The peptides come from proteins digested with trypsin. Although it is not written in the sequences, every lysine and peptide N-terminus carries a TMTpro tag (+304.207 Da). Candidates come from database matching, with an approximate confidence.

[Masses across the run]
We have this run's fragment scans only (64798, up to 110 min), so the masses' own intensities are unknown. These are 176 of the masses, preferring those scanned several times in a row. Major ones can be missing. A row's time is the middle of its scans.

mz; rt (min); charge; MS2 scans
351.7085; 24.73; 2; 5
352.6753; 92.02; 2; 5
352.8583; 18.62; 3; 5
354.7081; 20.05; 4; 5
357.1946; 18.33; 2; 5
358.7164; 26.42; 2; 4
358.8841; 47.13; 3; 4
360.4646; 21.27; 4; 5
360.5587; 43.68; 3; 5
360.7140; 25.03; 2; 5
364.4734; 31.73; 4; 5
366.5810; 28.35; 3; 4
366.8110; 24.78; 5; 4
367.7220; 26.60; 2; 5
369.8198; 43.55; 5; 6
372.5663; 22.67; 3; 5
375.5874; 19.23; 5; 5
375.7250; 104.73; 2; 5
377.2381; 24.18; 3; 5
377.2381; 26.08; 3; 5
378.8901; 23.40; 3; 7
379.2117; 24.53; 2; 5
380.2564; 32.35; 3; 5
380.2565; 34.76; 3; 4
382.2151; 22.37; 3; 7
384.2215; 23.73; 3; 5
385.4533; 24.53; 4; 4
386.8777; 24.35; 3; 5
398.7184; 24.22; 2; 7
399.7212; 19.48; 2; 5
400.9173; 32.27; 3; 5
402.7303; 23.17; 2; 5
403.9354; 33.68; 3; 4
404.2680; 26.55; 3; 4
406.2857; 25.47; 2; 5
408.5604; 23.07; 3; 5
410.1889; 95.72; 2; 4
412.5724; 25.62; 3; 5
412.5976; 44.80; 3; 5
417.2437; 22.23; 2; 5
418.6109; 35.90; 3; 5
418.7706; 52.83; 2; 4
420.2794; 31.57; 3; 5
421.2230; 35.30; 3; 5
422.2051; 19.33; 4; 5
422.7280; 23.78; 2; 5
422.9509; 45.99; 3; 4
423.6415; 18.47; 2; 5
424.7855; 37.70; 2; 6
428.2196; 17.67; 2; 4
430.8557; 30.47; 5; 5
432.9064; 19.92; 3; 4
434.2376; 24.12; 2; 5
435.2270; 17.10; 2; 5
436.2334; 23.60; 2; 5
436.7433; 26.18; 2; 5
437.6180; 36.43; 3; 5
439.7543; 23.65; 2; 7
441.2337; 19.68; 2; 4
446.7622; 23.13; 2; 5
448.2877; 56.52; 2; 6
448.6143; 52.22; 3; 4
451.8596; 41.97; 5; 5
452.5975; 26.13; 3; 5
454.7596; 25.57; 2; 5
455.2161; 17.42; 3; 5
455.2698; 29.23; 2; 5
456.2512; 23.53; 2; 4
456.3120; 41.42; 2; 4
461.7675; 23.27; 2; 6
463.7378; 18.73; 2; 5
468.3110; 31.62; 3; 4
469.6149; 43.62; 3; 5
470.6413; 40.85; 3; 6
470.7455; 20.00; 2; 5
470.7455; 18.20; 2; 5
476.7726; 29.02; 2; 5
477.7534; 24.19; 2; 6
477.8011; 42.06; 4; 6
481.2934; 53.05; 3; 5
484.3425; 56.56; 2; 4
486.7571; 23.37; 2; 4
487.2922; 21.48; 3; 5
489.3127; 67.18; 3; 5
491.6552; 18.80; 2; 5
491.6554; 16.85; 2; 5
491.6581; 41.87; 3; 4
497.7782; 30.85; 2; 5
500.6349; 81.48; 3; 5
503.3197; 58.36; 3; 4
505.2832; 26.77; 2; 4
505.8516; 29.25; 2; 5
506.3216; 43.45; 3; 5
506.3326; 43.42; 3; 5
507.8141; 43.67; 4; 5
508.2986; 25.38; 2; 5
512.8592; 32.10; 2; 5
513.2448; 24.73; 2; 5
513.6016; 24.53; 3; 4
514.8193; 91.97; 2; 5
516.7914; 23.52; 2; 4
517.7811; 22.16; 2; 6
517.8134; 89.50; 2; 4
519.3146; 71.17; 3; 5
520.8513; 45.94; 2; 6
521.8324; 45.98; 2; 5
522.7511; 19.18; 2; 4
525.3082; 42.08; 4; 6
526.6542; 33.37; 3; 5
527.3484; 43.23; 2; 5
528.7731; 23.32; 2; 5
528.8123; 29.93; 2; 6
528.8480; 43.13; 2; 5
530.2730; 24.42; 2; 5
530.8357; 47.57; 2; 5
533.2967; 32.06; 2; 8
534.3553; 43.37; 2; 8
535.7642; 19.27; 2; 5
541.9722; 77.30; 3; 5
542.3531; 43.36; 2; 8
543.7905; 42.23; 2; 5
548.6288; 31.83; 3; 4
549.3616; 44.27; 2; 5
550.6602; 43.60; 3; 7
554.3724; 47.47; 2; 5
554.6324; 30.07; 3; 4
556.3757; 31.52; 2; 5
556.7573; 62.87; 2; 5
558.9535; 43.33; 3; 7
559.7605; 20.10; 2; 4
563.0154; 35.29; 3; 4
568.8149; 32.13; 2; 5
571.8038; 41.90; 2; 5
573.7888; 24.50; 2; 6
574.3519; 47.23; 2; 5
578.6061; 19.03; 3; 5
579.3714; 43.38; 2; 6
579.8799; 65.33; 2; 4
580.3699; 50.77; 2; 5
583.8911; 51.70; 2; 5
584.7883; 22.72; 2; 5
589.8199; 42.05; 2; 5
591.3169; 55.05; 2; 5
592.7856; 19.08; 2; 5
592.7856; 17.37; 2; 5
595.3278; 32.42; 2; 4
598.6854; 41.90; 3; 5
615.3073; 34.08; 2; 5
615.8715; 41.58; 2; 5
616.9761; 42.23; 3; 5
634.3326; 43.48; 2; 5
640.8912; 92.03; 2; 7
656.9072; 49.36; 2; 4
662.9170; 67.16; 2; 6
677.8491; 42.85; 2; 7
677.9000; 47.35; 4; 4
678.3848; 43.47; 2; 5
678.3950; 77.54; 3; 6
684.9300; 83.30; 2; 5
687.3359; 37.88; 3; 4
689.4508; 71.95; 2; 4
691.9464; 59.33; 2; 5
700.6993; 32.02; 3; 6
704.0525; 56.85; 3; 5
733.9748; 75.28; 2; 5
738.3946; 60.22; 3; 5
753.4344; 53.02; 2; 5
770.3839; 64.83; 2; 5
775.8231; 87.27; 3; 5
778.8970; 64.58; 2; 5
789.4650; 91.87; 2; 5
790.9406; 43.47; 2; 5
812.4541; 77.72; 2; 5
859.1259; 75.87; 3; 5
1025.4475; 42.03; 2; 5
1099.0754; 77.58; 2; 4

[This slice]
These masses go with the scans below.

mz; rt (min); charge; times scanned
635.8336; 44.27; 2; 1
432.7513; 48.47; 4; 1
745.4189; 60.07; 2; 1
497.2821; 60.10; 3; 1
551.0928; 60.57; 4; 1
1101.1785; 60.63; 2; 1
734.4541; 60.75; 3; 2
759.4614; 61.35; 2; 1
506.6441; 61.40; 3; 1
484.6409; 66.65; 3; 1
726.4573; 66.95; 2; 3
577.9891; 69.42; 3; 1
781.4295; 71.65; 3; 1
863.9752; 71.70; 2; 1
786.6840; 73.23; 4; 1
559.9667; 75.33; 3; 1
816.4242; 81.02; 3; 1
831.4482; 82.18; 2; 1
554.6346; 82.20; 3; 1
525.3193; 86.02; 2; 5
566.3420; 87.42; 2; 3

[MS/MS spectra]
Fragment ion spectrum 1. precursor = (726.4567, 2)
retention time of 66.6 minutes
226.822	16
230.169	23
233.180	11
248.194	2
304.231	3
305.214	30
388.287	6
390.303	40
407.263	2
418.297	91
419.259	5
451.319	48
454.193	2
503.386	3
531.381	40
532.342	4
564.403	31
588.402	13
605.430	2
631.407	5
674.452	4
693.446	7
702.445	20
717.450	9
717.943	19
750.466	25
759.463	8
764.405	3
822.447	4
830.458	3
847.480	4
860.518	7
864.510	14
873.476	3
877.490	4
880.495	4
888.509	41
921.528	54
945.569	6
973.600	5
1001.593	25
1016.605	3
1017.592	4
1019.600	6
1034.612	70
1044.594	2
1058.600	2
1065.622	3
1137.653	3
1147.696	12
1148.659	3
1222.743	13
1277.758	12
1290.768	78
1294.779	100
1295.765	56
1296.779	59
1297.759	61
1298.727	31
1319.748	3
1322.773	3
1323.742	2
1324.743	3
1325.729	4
Best match: ILGNGELK - 99%
Peak annotations:
m/z 305.214: intact tag
m/z 390.303: a1
m/z 418.297: b1
m/z 451.319: y1
m/z 503.386: a2
m/z 531.381: b2
m/z 564.403: y2
m/z 588.402: b3
m/z 674.452: a4
m/z 693.446: y3
m/z 702.445: b4
m/z 717.450: precursor-H2O²⁺
m/z 717.943: precursor-NH3²⁺
m/z 750.466: y4
m/z 759.463: b5
m/z 847.480: y5-NH3
m/z 860.518: a6
m/z 864.510: y5
m/z 888.509: b6
m/z 921.528: y6
m/z 973.600: a7
m/z 1001.593: b7
m/z 1016.605: y7-H2O
m/z 1017.592: y7-NH3
m/z 1034.612: y7

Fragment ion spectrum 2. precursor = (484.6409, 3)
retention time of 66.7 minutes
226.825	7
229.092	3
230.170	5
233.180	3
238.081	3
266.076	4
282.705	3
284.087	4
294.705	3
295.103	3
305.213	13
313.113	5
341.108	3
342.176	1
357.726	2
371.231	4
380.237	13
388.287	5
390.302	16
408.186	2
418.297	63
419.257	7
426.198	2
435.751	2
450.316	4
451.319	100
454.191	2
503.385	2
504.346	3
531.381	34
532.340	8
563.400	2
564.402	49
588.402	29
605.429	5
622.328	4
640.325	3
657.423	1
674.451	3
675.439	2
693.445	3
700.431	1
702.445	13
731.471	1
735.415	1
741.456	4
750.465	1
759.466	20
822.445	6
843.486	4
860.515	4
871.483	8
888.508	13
Same neutral mass as scan 1, at another charge and at about the same time. Recurring here: scan 1's b3, b4, b5, b6, y1, y2, y3 and y4.
Best match: ILGNGELK - 99%
Peak annotations:
m/z 229.092: GNG internal
m/z 282.705: y2²⁺
m/z 305.213: intact tag
m/z 342.176: LGNG internal
m/z 390.302: a1
m/z 418.297: b1
m/z 451.319: y1
m/z 503.385: a2
m/z 531.381: b2
m/z 564.402: y2
m/z 588.402: b3
m/z 674.451: a4
m/z 675.439: y3-H2O
m/z 693.445: y3
m/z 702.445: b4
m/z 731.471: a5
m/z 741.456: b5-H2O
m/z 750.465: y4
m/z 759.466: b5
m/z 860.515: a6
m/z 871.483: b6-NH3
m/z 888.508: b6

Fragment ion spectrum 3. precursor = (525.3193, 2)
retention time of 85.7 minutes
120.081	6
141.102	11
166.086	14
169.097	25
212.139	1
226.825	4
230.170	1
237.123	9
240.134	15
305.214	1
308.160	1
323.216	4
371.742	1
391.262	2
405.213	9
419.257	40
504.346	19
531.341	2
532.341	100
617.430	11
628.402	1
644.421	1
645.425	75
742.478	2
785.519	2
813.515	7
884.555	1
Best match: NLLPAAF - 99%
Peak annotations:
m/z 120.081: F immonium
m/z 141.102: PA-CO internal
m/z 166.086: y1
m/z 169.097: PA internal
m/z 237.123: y2
m/z 240.134: PAA internal
m/z 305.214: intact tag
m/z 308.160: y3
m/z 391.262: a1
m/z 405.213: y4
m/z 419.257: b1
m/z 504.346: a2
m/z 532.341: b2
m/z 617.430: a3
m/z 628.402: b3-NH3
m/z 645.425: b3
m/z 742.478: b4
m/z 785.519: a5
m/z 813.515: b5
m/z 884.555: b6

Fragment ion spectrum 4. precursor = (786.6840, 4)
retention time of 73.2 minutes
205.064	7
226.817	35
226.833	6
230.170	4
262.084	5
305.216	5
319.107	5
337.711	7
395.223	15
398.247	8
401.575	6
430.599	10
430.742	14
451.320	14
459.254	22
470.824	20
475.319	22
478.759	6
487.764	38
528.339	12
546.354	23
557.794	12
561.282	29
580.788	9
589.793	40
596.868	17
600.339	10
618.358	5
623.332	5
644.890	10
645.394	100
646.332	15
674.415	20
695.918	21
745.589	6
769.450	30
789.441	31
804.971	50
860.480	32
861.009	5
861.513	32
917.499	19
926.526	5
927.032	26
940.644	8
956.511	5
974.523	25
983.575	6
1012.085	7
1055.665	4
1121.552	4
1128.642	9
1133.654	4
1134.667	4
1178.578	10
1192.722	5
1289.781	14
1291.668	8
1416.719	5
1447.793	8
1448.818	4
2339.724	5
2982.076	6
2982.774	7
Best match: GIAQDAGGM[+15.9949]GLMIAFTPHDGKK - 99%
Peak annotations:
m/z 205.064: GM[+15.9949] internal
m/z 262.084: GGM[+15.9949] internal
m/z 305.216: intact tag
m/z 319.107: GGM[+15.9949]G internal
m/z 398.247: y5³⁺
m/z 430.599: y6³⁺
m/z 451.320: y1
m/z 470.824: y3²⁺
m/z 475.319: b2
m/z 528.339: y4²⁺
m/z 546.354: b3
m/z 596.868: y5²⁺
m/z 618.358: y11³⁺
m/z 645.394: y6²⁺
m/z 674.415: b4
m/z 695.918: y7²⁺
m/z 769.450: y8²⁺
m/z 789.441: b5
m/z 804.971: y9²⁺
m/z 860.480: b6
m/z 861.513: y10²⁺
m/z 917.499: b7
m/z 927.032: y11²⁺
m/z 940.644: y3
m/z 956.511: b8-H2O
m/z 974.523: b8
m/z 983.575: y12²⁺
m/z 1012.085: y13²⁺
m/z 1055.665: y4
m/z 1121.552: b9
m/z 1178.578: b10
m/z 1192.722: y5
m/z 1289.781: y6
m/z 1291.668: b11

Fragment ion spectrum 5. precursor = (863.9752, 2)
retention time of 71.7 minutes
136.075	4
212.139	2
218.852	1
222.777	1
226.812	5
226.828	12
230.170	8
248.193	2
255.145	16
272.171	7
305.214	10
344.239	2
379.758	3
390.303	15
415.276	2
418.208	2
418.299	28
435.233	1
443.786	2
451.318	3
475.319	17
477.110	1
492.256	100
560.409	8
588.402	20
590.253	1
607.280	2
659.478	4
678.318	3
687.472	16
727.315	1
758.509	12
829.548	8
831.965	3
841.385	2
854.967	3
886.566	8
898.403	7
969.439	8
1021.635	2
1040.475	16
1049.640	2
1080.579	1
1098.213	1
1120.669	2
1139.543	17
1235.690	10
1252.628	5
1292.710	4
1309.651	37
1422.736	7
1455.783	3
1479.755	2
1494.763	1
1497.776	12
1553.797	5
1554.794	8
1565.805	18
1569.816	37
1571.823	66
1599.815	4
Best match: IGIVAAGYADGYPR - 99%
Peak annotations:
m/z 136.075: Y immonium
m/z 255.145: y2-NH3
m/z 272.171: y2
m/z 305.214: intact tag
m/z 390.303: a1
m/z 418.208: y3-NH3
m/z 418.299: b1
m/z 435.233: y3
m/z 475.319: b2
m/z 492.256: y4
m/z 560.409: a3
m/z 588.402: b3
m/z 590.253: y5-NH3
m/z 607.280: y5
m/z 659.478: a4
m/z 678.318: y6
m/z 687.472: b4
m/z 758.509: b5
m/z 829.548: b6
m/z 841.385: y7
m/z 854.967: precursor-H2O²⁺
m/z 886.566: b7
m/z 898.403: y8
m/z 969.439: y9
m/z 1021.635: a8
m/z 1040.475: y10
m/z 1049.640: b8
m/z 1120.669: b9
m/z 1139.543: y11
m/z 1235.690: b10
m/z 1252.628: y12
m/z 1292.710: b11
m/z 1309.651: y13
m/z 1455.783: b12

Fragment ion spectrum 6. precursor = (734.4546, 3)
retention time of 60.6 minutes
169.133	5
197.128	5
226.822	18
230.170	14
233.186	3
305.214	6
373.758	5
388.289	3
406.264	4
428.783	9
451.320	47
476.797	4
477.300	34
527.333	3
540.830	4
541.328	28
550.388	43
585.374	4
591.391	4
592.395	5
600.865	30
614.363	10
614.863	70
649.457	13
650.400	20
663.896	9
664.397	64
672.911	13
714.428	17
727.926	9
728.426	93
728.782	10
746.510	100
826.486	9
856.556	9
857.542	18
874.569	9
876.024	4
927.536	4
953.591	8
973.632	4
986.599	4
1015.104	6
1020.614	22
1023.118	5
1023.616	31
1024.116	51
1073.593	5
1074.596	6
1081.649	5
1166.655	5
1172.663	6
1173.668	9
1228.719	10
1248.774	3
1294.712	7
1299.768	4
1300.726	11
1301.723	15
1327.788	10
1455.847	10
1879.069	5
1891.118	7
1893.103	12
Best match: TKDQFVQPVVK - 99%
Peak annotations:
m/z 169.133: PV-CO internal
m/z 197.128: PV internal
m/z 305.214: intact tag
m/z 373.758: y4²⁺
m/z 406.264: b1
m/z 451.320: y1
m/z 477.300: b3²⁺
m/z 541.328: b4²⁺
m/z 550.388: y2
m/z 614.863: b5²⁺
m/z 649.457: y3
m/z 664.397: b6²⁺
m/z 728.426: b7²⁺
m/z 728.782: precursor-NH3³⁺
m/z 746.510: y4
m/z 826.486: b9²⁺
m/z 857.542: y5-NH3
m/z 874.569: y5
m/z 876.024: b10²⁺
m/z 953.591: b3
m/z 973.632: y6
m/z 1081.649: b4
m/z 1228.719: b5
m/z 1248.774: y8
m/z 1327.788: b6
m/z 1455.847: b7

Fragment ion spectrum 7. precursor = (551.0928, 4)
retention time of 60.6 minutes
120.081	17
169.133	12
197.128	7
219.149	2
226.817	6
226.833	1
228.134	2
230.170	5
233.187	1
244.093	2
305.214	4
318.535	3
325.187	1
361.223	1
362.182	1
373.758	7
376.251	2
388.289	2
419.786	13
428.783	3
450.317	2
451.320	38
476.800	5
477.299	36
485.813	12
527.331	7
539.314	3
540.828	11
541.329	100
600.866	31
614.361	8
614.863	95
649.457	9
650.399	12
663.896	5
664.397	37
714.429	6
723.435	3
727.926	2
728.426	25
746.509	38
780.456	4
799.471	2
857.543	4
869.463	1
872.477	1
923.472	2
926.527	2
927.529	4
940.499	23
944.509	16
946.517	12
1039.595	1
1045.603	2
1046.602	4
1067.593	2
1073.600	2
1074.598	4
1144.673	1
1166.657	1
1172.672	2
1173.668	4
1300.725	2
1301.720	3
The same neutral mass as scan 6, at another charge and at about the same time. The peaks in common include scan 6's b4²⁺, b5²⁺, b6²⁺, b7²⁺, y1, y3, y4 and y4²⁺.
Best match: TKDQFVQPVVK - 99%
Peak annotations:
m/z 120.081: F immonium
m/z 169.133: PV-CO internal
m/z 197.128: PV internal
m/z 228.134: VQ internal
m/z 244.093: DQ internal
m/z 305.214: intact tag
m/z 325.187: VQP internal
m/z 373.758: y4²⁺
m/z 419.786: b2²⁺
m/z 451.320: y1
m/z 477.299: b3²⁺
m/z 541.329: b4²⁺
m/z 614.863: b5²⁺
m/z 649.457: y3
m/z 664.397: b6²⁺
m/z 728.426: b7²⁺
m/z 746.509: y4
m/z 857.543: y5-NH3

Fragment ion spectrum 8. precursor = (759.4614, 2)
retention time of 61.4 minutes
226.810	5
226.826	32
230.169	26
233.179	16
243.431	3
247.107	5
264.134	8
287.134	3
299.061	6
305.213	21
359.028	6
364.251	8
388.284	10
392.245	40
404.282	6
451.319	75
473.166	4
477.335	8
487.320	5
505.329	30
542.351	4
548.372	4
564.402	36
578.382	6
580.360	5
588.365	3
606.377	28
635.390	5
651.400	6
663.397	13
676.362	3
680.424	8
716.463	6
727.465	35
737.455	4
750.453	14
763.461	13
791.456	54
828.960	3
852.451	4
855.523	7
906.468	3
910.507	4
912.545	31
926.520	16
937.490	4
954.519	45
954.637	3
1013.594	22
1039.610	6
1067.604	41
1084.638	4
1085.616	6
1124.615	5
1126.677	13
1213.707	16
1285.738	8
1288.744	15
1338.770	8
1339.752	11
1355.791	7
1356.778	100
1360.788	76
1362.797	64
Best match: SLTGQYLK - 99%
Peak annotations:
m/z 287.134: TGQ internal
m/z 305.213: intact tag
m/z 364.251: a1
m/z 392.245: b1
m/z 451.319: y1
m/z 477.335: a2
m/z 487.320: b2-H2O
m/z 505.329: b2
m/z 564.402: y2
m/z 578.382: a3
m/z 588.365: b3-H2O
m/z 606.377: b3
m/z 663.397: b4
m/z 727.465: y3
m/z 750.453: precursor-H2O²⁺
m/z 763.461: a5
m/z 791.456: b5
m/z 855.523: y4
m/z 912.545: y5
m/z 926.520: a6
m/z 937.490: b6-NH3
m/z 954.519: b6
m/z 1013.594: y6
m/z 1039.610: a7
m/z 1067.604: b7
m/z 1126.677: y7

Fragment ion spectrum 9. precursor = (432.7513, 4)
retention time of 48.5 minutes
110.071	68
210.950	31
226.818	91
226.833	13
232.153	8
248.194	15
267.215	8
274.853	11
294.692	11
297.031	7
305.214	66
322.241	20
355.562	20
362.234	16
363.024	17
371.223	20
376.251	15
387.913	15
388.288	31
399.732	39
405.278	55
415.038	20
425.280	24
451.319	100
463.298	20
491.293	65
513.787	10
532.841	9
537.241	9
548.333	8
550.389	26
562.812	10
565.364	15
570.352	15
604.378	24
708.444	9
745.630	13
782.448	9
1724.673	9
Best match: WIHGVENHK - 99%
Peak annotations:
m/z 110.071: H immonium
m/z 294.692: y2²⁺
m/z 305.214: intact tag
m/z 371.223: b3²⁺
m/z 399.732: b4²⁺
m/z 451.319: y1
m/z 463.298: a1
m/z 491.293: b1
m/z 513.787: b6²⁺
m/z 562.812: y7²⁺
m/z 604.378: b2

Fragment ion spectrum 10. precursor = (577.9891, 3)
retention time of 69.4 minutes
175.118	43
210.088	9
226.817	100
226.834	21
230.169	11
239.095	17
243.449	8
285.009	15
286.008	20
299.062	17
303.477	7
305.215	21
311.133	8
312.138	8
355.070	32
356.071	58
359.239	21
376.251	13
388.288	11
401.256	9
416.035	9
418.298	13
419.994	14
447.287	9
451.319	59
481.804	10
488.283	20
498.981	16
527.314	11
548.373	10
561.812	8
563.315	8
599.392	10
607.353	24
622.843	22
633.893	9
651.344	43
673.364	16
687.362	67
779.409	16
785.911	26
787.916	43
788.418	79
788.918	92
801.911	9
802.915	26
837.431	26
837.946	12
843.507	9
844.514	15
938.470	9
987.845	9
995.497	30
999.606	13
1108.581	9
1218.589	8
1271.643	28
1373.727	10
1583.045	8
Best match: RYLGTWYEIAR - 99%
Peak annotations:
m/z 175.118: y1
m/z 305.215: intact tag
m/z 359.239: y3
m/z 488.283: y4
m/z 607.353: b2-NH3
m/z 622.843: b7²⁺
m/z 651.344: y5
m/z 687.362: b8²⁺
m/z 779.409: b10²⁺
m/z 837.431: y6
m/z 938.470: y7
m/z 995.497: y8
m/z 1108.581: y9
m/z 1271.643: y10
m/z 1373.727: b8

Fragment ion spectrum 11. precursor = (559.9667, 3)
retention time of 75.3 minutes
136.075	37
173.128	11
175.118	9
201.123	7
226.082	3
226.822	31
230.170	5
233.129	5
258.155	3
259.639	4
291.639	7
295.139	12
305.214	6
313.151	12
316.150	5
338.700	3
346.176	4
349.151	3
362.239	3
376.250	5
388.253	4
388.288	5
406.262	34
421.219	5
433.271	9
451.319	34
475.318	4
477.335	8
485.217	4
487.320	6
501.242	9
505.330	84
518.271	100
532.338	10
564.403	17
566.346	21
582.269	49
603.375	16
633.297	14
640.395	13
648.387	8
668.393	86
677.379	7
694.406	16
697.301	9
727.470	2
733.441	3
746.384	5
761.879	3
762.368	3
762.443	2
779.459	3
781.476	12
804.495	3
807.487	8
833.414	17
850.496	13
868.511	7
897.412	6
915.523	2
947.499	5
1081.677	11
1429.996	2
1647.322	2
Best match: TVYLSLDPYM[+15.9949]R - 99%
Peak annotations:
m/z 136.075: Y immonium
m/z 173.128: LS-CO internal
m/z 175.118: y1
m/z 201.123: LS internal
m/z 258.155: y2-CH4SO
m/z 259.639: y4-CH4SO²⁺
m/z 291.639: y4²⁺
m/z 305.214: intact tag
m/z 316.150: SLD internal
m/z 349.151: y5²⁺
m/z 406.262: b1
m/z 421.219: y3-CH4SO
m/z 477.335: a2
m/z 485.217: y3
m/z 487.320: b2-H2O
m/z 505.330: b2
m/z 518.271: y4-CH4SO
m/z 582.269: y4
m/z 633.297: y5-CH4SO
m/z 640.395: a3
m/z 668.393: b3
m/z 697.301: y5
m/z 746.384: y6-CH4SO
m/z 781.476: b4
m/z 833.414: y7-CH4SO
m/z 850.496: b5-H2O
m/z 868.511: b5
m/z 897.412: y7

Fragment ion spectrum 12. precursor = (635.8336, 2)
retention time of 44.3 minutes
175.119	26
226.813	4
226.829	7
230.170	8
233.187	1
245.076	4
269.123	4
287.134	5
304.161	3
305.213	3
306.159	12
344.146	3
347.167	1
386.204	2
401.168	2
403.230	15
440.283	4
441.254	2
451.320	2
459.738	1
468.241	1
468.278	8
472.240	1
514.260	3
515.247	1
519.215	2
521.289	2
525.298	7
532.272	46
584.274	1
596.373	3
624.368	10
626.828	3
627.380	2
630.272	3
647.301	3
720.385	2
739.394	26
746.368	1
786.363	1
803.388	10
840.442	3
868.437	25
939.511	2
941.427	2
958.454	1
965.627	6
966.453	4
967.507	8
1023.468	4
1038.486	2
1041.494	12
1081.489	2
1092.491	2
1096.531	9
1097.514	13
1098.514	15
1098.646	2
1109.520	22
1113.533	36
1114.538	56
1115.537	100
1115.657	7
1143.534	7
Best match: YGVDEVER - 99%
Peak annotations:
m/z 175.119: y1
m/z 287.134: y2-NH3
m/z 304.161: y2
m/z 305.213: intact tag
m/z 344.146: VDE internal
m/z 386.204: y3-NH3
m/z 401.168: GVDE internal
m/z 403.230: y3
m/z 440.283: a1
m/z 468.278: b1
m/z 514.260: y4-H2O
m/z 515.247: y4-NH3
m/z 525.298: b2
m/z 532.272: y4
m/z 596.373: a3
m/z 624.368: b3
m/z 626.828: precursor-H2O²⁺
m/z 630.272: y5-NH3
m/z 647.301: y5
m/z 739.394: b4
m/z 746.368: y6
m/z 786.363: y7-NH3
m/z 803.388: y7
m/z 840.442: a5
m/z 868.437: b5
m/z 939.511: a6
m/z 967.507: b6

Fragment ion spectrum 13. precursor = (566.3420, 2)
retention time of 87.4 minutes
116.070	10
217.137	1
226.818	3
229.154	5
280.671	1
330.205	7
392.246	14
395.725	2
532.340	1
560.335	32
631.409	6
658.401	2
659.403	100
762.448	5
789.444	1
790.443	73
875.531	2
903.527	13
Best match: SPAVMLLP - 99%
Peak annotations:
m/z 116.070: y1
m/z 229.154: y2
m/z 392.246: b1
m/z 532.340: a3
m/z 560.335: b3
m/z 631.409: a4
m/z 659.403: b4
m/z 762.448: a5
m/z 790.443: b5
m/z 875.531: a6
m/z 903.527: b6

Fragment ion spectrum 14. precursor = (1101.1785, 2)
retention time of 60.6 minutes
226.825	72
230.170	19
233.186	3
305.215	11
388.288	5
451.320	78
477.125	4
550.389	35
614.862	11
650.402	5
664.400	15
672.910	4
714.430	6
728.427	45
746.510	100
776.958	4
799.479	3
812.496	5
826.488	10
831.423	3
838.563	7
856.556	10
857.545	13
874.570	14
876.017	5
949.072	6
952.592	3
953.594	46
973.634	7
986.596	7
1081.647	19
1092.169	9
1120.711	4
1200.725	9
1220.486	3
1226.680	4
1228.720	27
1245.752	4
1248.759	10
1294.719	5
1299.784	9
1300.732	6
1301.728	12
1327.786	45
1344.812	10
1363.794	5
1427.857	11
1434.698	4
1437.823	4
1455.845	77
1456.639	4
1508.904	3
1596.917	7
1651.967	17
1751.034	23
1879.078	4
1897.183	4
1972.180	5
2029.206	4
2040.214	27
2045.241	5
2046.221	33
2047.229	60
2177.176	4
Same neutral mass as scan 7, in a different charge state and at about the same time. Recurring here: that scan's b5²⁺, b6²⁺, b7²⁺, y1 and y4.
Best match: TKDQFVQPVVK - 99%
Peak annotations:
m/z 305.215: intact tag
m/z 451.320: y1
m/z 550.389: y2
m/z 614.862: b5²⁺
m/z 664.400: b6²⁺
m/z 728.427: b7²⁺
m/z 746.510: y4
m/z 776.958: b8²⁺
m/z 826.488: b9²⁺
m/z 838.563: b2
m/z 857.545: y5-NH3
m/z 874.570: y5
m/z 876.017: b10²⁺
m/z 953.594: b3
m/z 973.634: y6
m/z 1081.647: b4
m/z 1092.169: precursor-H2O²⁺
m/z 1120.711: y7
m/z 1200.725: a5
m/z 1228.720: b5
m/z 1248.759: y8
m/z 1299.784: a6
m/z 1327.786: b6
m/z 1363.794: y9
m/z 1427.857: a7
m/z 1437.823: b7-H2O
m/z 1455.845: b7
m/z 1651.967: b9
m/z 1751.034: b10

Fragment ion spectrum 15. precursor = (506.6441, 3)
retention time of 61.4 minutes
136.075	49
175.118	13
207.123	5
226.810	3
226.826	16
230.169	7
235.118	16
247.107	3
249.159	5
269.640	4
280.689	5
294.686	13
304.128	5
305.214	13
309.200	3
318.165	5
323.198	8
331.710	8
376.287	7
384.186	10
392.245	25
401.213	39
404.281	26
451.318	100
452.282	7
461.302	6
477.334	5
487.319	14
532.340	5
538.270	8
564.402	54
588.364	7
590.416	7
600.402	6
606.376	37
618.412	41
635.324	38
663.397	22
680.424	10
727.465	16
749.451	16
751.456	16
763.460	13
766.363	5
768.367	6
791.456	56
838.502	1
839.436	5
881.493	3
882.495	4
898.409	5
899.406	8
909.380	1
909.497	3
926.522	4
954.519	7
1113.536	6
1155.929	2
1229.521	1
The same neutral mass as scan 8, in a different charge state and at about the same time. Recurring here: scan 8's b1, b3, b4, b5, b6, y1, y2 and y3.
Best match: SLTGQYLK - 99%
Peak annotations:
m/z 136.075: Y immonium
m/z 305.214: intact tag
m/z 392.245: b1
m/z 451.318: y1
m/z 477.334: a2
m/z 487.319: b2-H2O
m/z 564.402: y2
m/z 588.364: b3-H2O
m/z 606.376: b3
m/z 663.397: b4
m/z 727.465: y3
m/z 763.460: a5
m/z 791.456: b5
m/z 838.502: y4-NH3
m/z 926.522: a6
m/z 954.519: b6
Probable second peptide in the scan: VTIMMPHPER [z=3] - y1 175.118, y3 401.213, y4 538.270, b3 618.412, y5 635.324, b4 749.451, y6 766.363

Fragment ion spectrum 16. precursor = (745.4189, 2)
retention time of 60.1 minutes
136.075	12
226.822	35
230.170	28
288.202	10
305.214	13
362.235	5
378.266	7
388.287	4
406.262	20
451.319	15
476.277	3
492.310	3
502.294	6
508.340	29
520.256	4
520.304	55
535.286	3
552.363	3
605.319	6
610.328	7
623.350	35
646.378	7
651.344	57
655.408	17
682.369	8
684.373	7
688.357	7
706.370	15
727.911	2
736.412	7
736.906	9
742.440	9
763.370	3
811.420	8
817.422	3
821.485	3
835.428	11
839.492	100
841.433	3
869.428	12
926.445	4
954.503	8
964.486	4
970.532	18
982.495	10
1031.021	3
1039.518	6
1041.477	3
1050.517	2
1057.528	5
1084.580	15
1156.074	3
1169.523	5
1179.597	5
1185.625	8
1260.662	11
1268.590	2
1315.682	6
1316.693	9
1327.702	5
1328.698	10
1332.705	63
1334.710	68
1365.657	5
Best match: TNMPSFGK - 99%
Peak annotations:
m/z 305.214: intact tag
m/z 378.266: a1
m/z 406.262: b1
m/z 451.319: y1
m/z 492.310: a2
m/z 502.294: b2-H2O
m/z 508.340: y2
m/z 520.304: b2
m/z 623.350: a3
m/z 651.344: b3
m/z 655.408: y3
m/z 736.412: precursor-H2O²⁺
m/z 736.906: precursor-NH3²⁺
m/z 742.440: y4
m/z 817.422: b5-H2O
m/z 821.485: y5-H2O
m/z 835.428: b5
m/z 839.492: y5
m/z 954.503: a6
m/z 964.486: b6-H2O
m/z 970.532: y6
m/z 982.495: b6
m/z 1039.518: b7
m/z 1084.580: y7

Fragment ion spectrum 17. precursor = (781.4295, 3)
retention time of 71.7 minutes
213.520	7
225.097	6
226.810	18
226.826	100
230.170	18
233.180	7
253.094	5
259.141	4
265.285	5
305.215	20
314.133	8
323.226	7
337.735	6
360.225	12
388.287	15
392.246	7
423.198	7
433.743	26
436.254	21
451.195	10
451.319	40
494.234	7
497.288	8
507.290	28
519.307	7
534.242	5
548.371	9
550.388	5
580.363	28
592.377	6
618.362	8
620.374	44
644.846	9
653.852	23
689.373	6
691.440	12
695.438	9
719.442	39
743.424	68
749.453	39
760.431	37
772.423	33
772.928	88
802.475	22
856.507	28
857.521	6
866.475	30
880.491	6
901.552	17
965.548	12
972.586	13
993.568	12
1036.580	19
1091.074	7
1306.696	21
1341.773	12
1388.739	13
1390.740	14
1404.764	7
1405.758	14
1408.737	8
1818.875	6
Best match: MAIVM[+15.9949]VAPTDHLYEK - 99%
Peak annotations:
m/z 305.215: intact tag
m/z 314.133: PTD internal
m/z 436.254: b1
m/z 451.195: PTDH internal
m/z 451.319: y1
m/z 497.288: y5²⁺
m/z 507.290: b2
m/z 580.363: y2
m/z 592.377: a3
m/z 620.374: b3
m/z 644.846: y8-H2O²⁺
m/z 653.852: y8²⁺
m/z 689.373: y9²⁺
m/z 719.442: b4
m/z 743.424: y3
m/z 802.475: b5-CH4SO
m/z 856.507: y4
m/z 866.475: b5
m/z 901.552: b6-CH4SO
m/z 965.548: b6
m/z 972.586: b7-CH4SO
m/z 993.568: y5
m/z 1036.580: b7
m/z 1306.696: y8

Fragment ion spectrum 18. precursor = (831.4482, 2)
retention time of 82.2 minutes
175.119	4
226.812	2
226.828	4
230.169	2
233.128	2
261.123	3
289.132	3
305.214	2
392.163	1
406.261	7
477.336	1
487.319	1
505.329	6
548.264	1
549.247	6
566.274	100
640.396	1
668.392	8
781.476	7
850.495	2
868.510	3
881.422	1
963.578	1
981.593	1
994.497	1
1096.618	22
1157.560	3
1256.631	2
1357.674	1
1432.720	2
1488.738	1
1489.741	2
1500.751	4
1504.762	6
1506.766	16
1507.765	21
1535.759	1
Compared with scan 11, the neutral mass is about 16.00 Da lighter. The peaks in common include that scan's b1, b2, b3, b4, b5 and y1. Shifted by that mass: scan 11's y4 to 566.274, y7 to 881.422.
Best match: TVYLSLDPYMR - 99%
Peak annotations:
m/z 175.119: y1
m/z 233.128: PY-CO internal
m/z 261.123: PY internal
m/z 289.132: y2-NH3
m/z 305.214: intact tag
m/z 392.163: PYM internal
m/z 406.261: b1
m/z 477.336: a2
m/z 487.319: b2-H2O
m/z 505.329: b2
m/z 548.264: y4-H2O
m/z 549.247: y4-NH3
m/z 566.274: y4
m/z 640.396: a3
m/z 668.392: b3
m/z 781.476: b4
m/z 850.495: b5-H2O
m/z 868.510: b5
m/z 881.422: y7
m/z 963.578: b6-H2O
m/z 981.593: b6
m/z 994.497: y8
m/z 1096.618: b7
m/z 1157.560: y9
m/z 1256.631: y10

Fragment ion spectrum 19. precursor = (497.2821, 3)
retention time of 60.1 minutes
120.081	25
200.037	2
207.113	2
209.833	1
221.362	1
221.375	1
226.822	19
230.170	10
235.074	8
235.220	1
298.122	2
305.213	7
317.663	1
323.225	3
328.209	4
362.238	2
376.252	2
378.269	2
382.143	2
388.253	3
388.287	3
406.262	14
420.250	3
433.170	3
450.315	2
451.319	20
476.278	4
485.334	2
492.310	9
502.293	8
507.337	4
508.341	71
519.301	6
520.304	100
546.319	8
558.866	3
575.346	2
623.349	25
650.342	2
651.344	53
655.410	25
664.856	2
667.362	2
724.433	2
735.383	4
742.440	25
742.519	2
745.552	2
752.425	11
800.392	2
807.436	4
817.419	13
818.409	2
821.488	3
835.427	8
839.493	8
Same neutral mass as scan 16, at another charge and at about the same time. Recurring here: that scan's b2, b3, b5, y1, y2, y3, y4 and y5.
Best match: TNMPSFGK - 99%
Peak annotations:
m/z 120.081: F immonium
m/z 305.213: intact tag
m/z 328.209: y3²⁺
m/z 378.269: a1
m/z 406.262: b1
m/z 420.250: y5²⁺
m/z 451.319: y1
m/z 492.310: a2
m/z 502.293: b2-H2O
m/z 508.341: y2
m/z 520.304: b2
m/z 623.349: a3
m/z 651.344: b3
m/z 655.410: y3
m/z 724.433: y4-H2O
m/z 742.440: y4
m/z 807.436: a5
m/z 817.419: b5-H2O
m/z 818.409: b5-NH3
m/z 821.488: y5-H2O
m/z 835.427: b5
m/z 839.493: y5

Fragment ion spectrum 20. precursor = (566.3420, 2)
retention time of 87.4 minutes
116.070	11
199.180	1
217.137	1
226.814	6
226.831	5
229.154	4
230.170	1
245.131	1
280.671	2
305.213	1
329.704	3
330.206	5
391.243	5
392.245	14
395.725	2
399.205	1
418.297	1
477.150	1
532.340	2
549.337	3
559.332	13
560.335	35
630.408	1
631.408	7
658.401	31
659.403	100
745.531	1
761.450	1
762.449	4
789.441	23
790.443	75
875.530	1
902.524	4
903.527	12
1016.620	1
The same precursor as scan 13 and at about the same time. The peaks in common include that scan's b1, b3, b4, b5, b6, y1 and y2.
Best match: SPAVMLLP - 99%
Peak annotations:
m/z 116.070: y1
m/z 217.137: ML-CO internal
m/z 229.154: y2
m/z 245.131: ML internal
m/z 305.213: intact tag
m/z 392.245: b1
m/z 399.205: PAVM internal
m/z 532.340: a3
m/z 560.335: b3
m/z 631.408: a4
m/z 659.403: b4
m/z 762.449: a5
m/z 790.443: b5
m/z 875.530: a6
m/z 903.527: b6
m/z 1016.620: b7

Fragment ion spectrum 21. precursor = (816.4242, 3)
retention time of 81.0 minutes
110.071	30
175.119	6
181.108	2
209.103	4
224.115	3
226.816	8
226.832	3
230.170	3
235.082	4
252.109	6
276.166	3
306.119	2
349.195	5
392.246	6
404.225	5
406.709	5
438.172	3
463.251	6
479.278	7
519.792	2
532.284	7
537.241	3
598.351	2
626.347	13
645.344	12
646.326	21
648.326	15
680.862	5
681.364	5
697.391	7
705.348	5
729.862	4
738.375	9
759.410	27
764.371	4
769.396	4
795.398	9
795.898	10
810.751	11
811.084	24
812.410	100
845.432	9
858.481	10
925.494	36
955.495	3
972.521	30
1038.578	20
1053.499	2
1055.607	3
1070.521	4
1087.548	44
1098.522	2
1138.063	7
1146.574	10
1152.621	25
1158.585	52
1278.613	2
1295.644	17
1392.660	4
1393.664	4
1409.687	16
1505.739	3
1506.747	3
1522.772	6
Best match: SSFADILNHADNVINQQTR - 99%
Peak annotations:
m/z 110.071: H immonium
m/z 175.119: y1
m/z 181.108: HA-CO internal
m/z 209.103: HA internal
m/z 224.115: NH-CO internal
m/z 252.109: NH internal
m/z 276.166: y2
m/z 392.246: b1
m/z 404.225: y3
m/z 438.172: NHAD internal
m/z 479.278: b2
m/z 532.284: y4
m/z 598.351: a3
m/z 626.347: b3
m/z 645.344: b9²⁺
m/z 646.326: y5
m/z 648.326: y11²⁺
m/z 680.862: b10²⁺
m/z 681.364: b10²⁺ iso1
m/z 705.348: y12²⁺
m/z 729.862: b11-NH3²⁺
m/z 738.375: b11²⁺
m/z 759.410: y6
m/z 795.398: b12²⁺
m/z 795.898: b12²⁺ iso1
m/z 810.751: precursor-NH3³⁺
m/z 811.084: precursor-NH3³⁺ iso1
m/z 812.410: b5
m/z 858.481: y7
m/z 925.494: b6
m/z 955.495: y8-NH3
m/z 972.521: y8
m/z 1038.578: b7
m/z 1070.521: y9-NH3
m/z 1087.548: y9
m/z 1152.621: b8
m/z 1158.585: y10
m/z 1278.613: y11-NH3
m/z 1295.644: y11
m/z 1392.660: y12-NH3
m/z 1393.664: y12-NH3 iso1
m/z 1409.687: y12
m/z 1505.739: y13-NH3
m/z 1506.747: y13-NH3 iso1
m/z 1522.772: y13

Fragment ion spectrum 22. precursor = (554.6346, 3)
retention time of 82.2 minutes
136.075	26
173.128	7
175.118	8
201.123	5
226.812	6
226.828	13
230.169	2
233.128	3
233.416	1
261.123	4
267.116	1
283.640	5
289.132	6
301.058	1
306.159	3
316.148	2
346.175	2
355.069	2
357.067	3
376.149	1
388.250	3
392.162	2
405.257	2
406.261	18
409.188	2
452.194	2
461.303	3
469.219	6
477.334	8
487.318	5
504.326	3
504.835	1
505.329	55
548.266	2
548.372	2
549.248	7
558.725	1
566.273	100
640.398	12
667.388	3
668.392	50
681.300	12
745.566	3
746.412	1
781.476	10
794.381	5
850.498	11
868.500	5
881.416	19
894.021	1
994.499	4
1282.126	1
The same neutral mass as scan 18, in a different charge state and at about the same time. The peaks in common include scan 18's b2, b3, b4, b5, y1, y4, y7 and y8.
Best match: TVYLSLDPYMR - 99%
Peak annotations:
m/z 136.075: Y immonium
m/z 173.128: LS-CO internal
m/z 175.118: y1
m/z 201.123: LS internal
m/z 233.128: PY-CO internal
m/z 261.123: PY internal
m/z 283.640: y4²⁺
m/z 289.132: y2-NH3
m/z 306.159: y2
m/z 316.148: SLD internal
m/z 376.149: DPY internal
m/z 392.162: PYM internal
m/z 406.261: b1
m/z 452.194: y3-NH3
m/z 469.219: y3
m/z 477.334: a2
m/z 487.318: b2-H2O
m/z 505.329: b2
m/z 548.266: y4-H2O
m/z 549.248: y4-NH3
m/z 566.273: y4
m/z 640.398: a3
m/z 668.392: b3
m/z 681.300: y5
m/z 781.476: b4
m/z 794.381: y6
m/z 850.498: b5-H2O
m/z 868.500: b5
m/z 881.416: y7
m/z 994.499: y8

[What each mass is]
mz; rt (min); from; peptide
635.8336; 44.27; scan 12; YGVDEVER
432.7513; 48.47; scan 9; WIHGVENHK
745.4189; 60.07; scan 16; TNMPSFGK
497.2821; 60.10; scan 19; TNMPSFGK
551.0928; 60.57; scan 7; TKDQFVQPVVK
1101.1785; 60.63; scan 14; TKDQFVQPVVK
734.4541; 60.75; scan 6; TKDQFVQPVVK
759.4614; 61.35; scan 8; SLTGQYLK
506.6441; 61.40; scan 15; SLTGQYLK
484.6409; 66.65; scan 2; ILGNGELK
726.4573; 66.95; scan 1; ILGNGELK
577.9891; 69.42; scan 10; RYLGTWYEIAR
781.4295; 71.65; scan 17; MAIVM[+15.9949]VAPTDHLYEK
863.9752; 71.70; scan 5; IGIVAAGYADGYPR
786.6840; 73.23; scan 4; GIAQDAGGM[+15.9949]GLMIAFTPHDGKK
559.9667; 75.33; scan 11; TVYLSLDPYM[+15.9949]R
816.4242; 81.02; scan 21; SSFADILNHADNVINQQTR
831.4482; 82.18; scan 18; TVYLSLDPYMR
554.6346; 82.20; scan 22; TVYLSLDPYMR
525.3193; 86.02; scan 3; NLLPAAF
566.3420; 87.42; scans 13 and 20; SPAVMLLP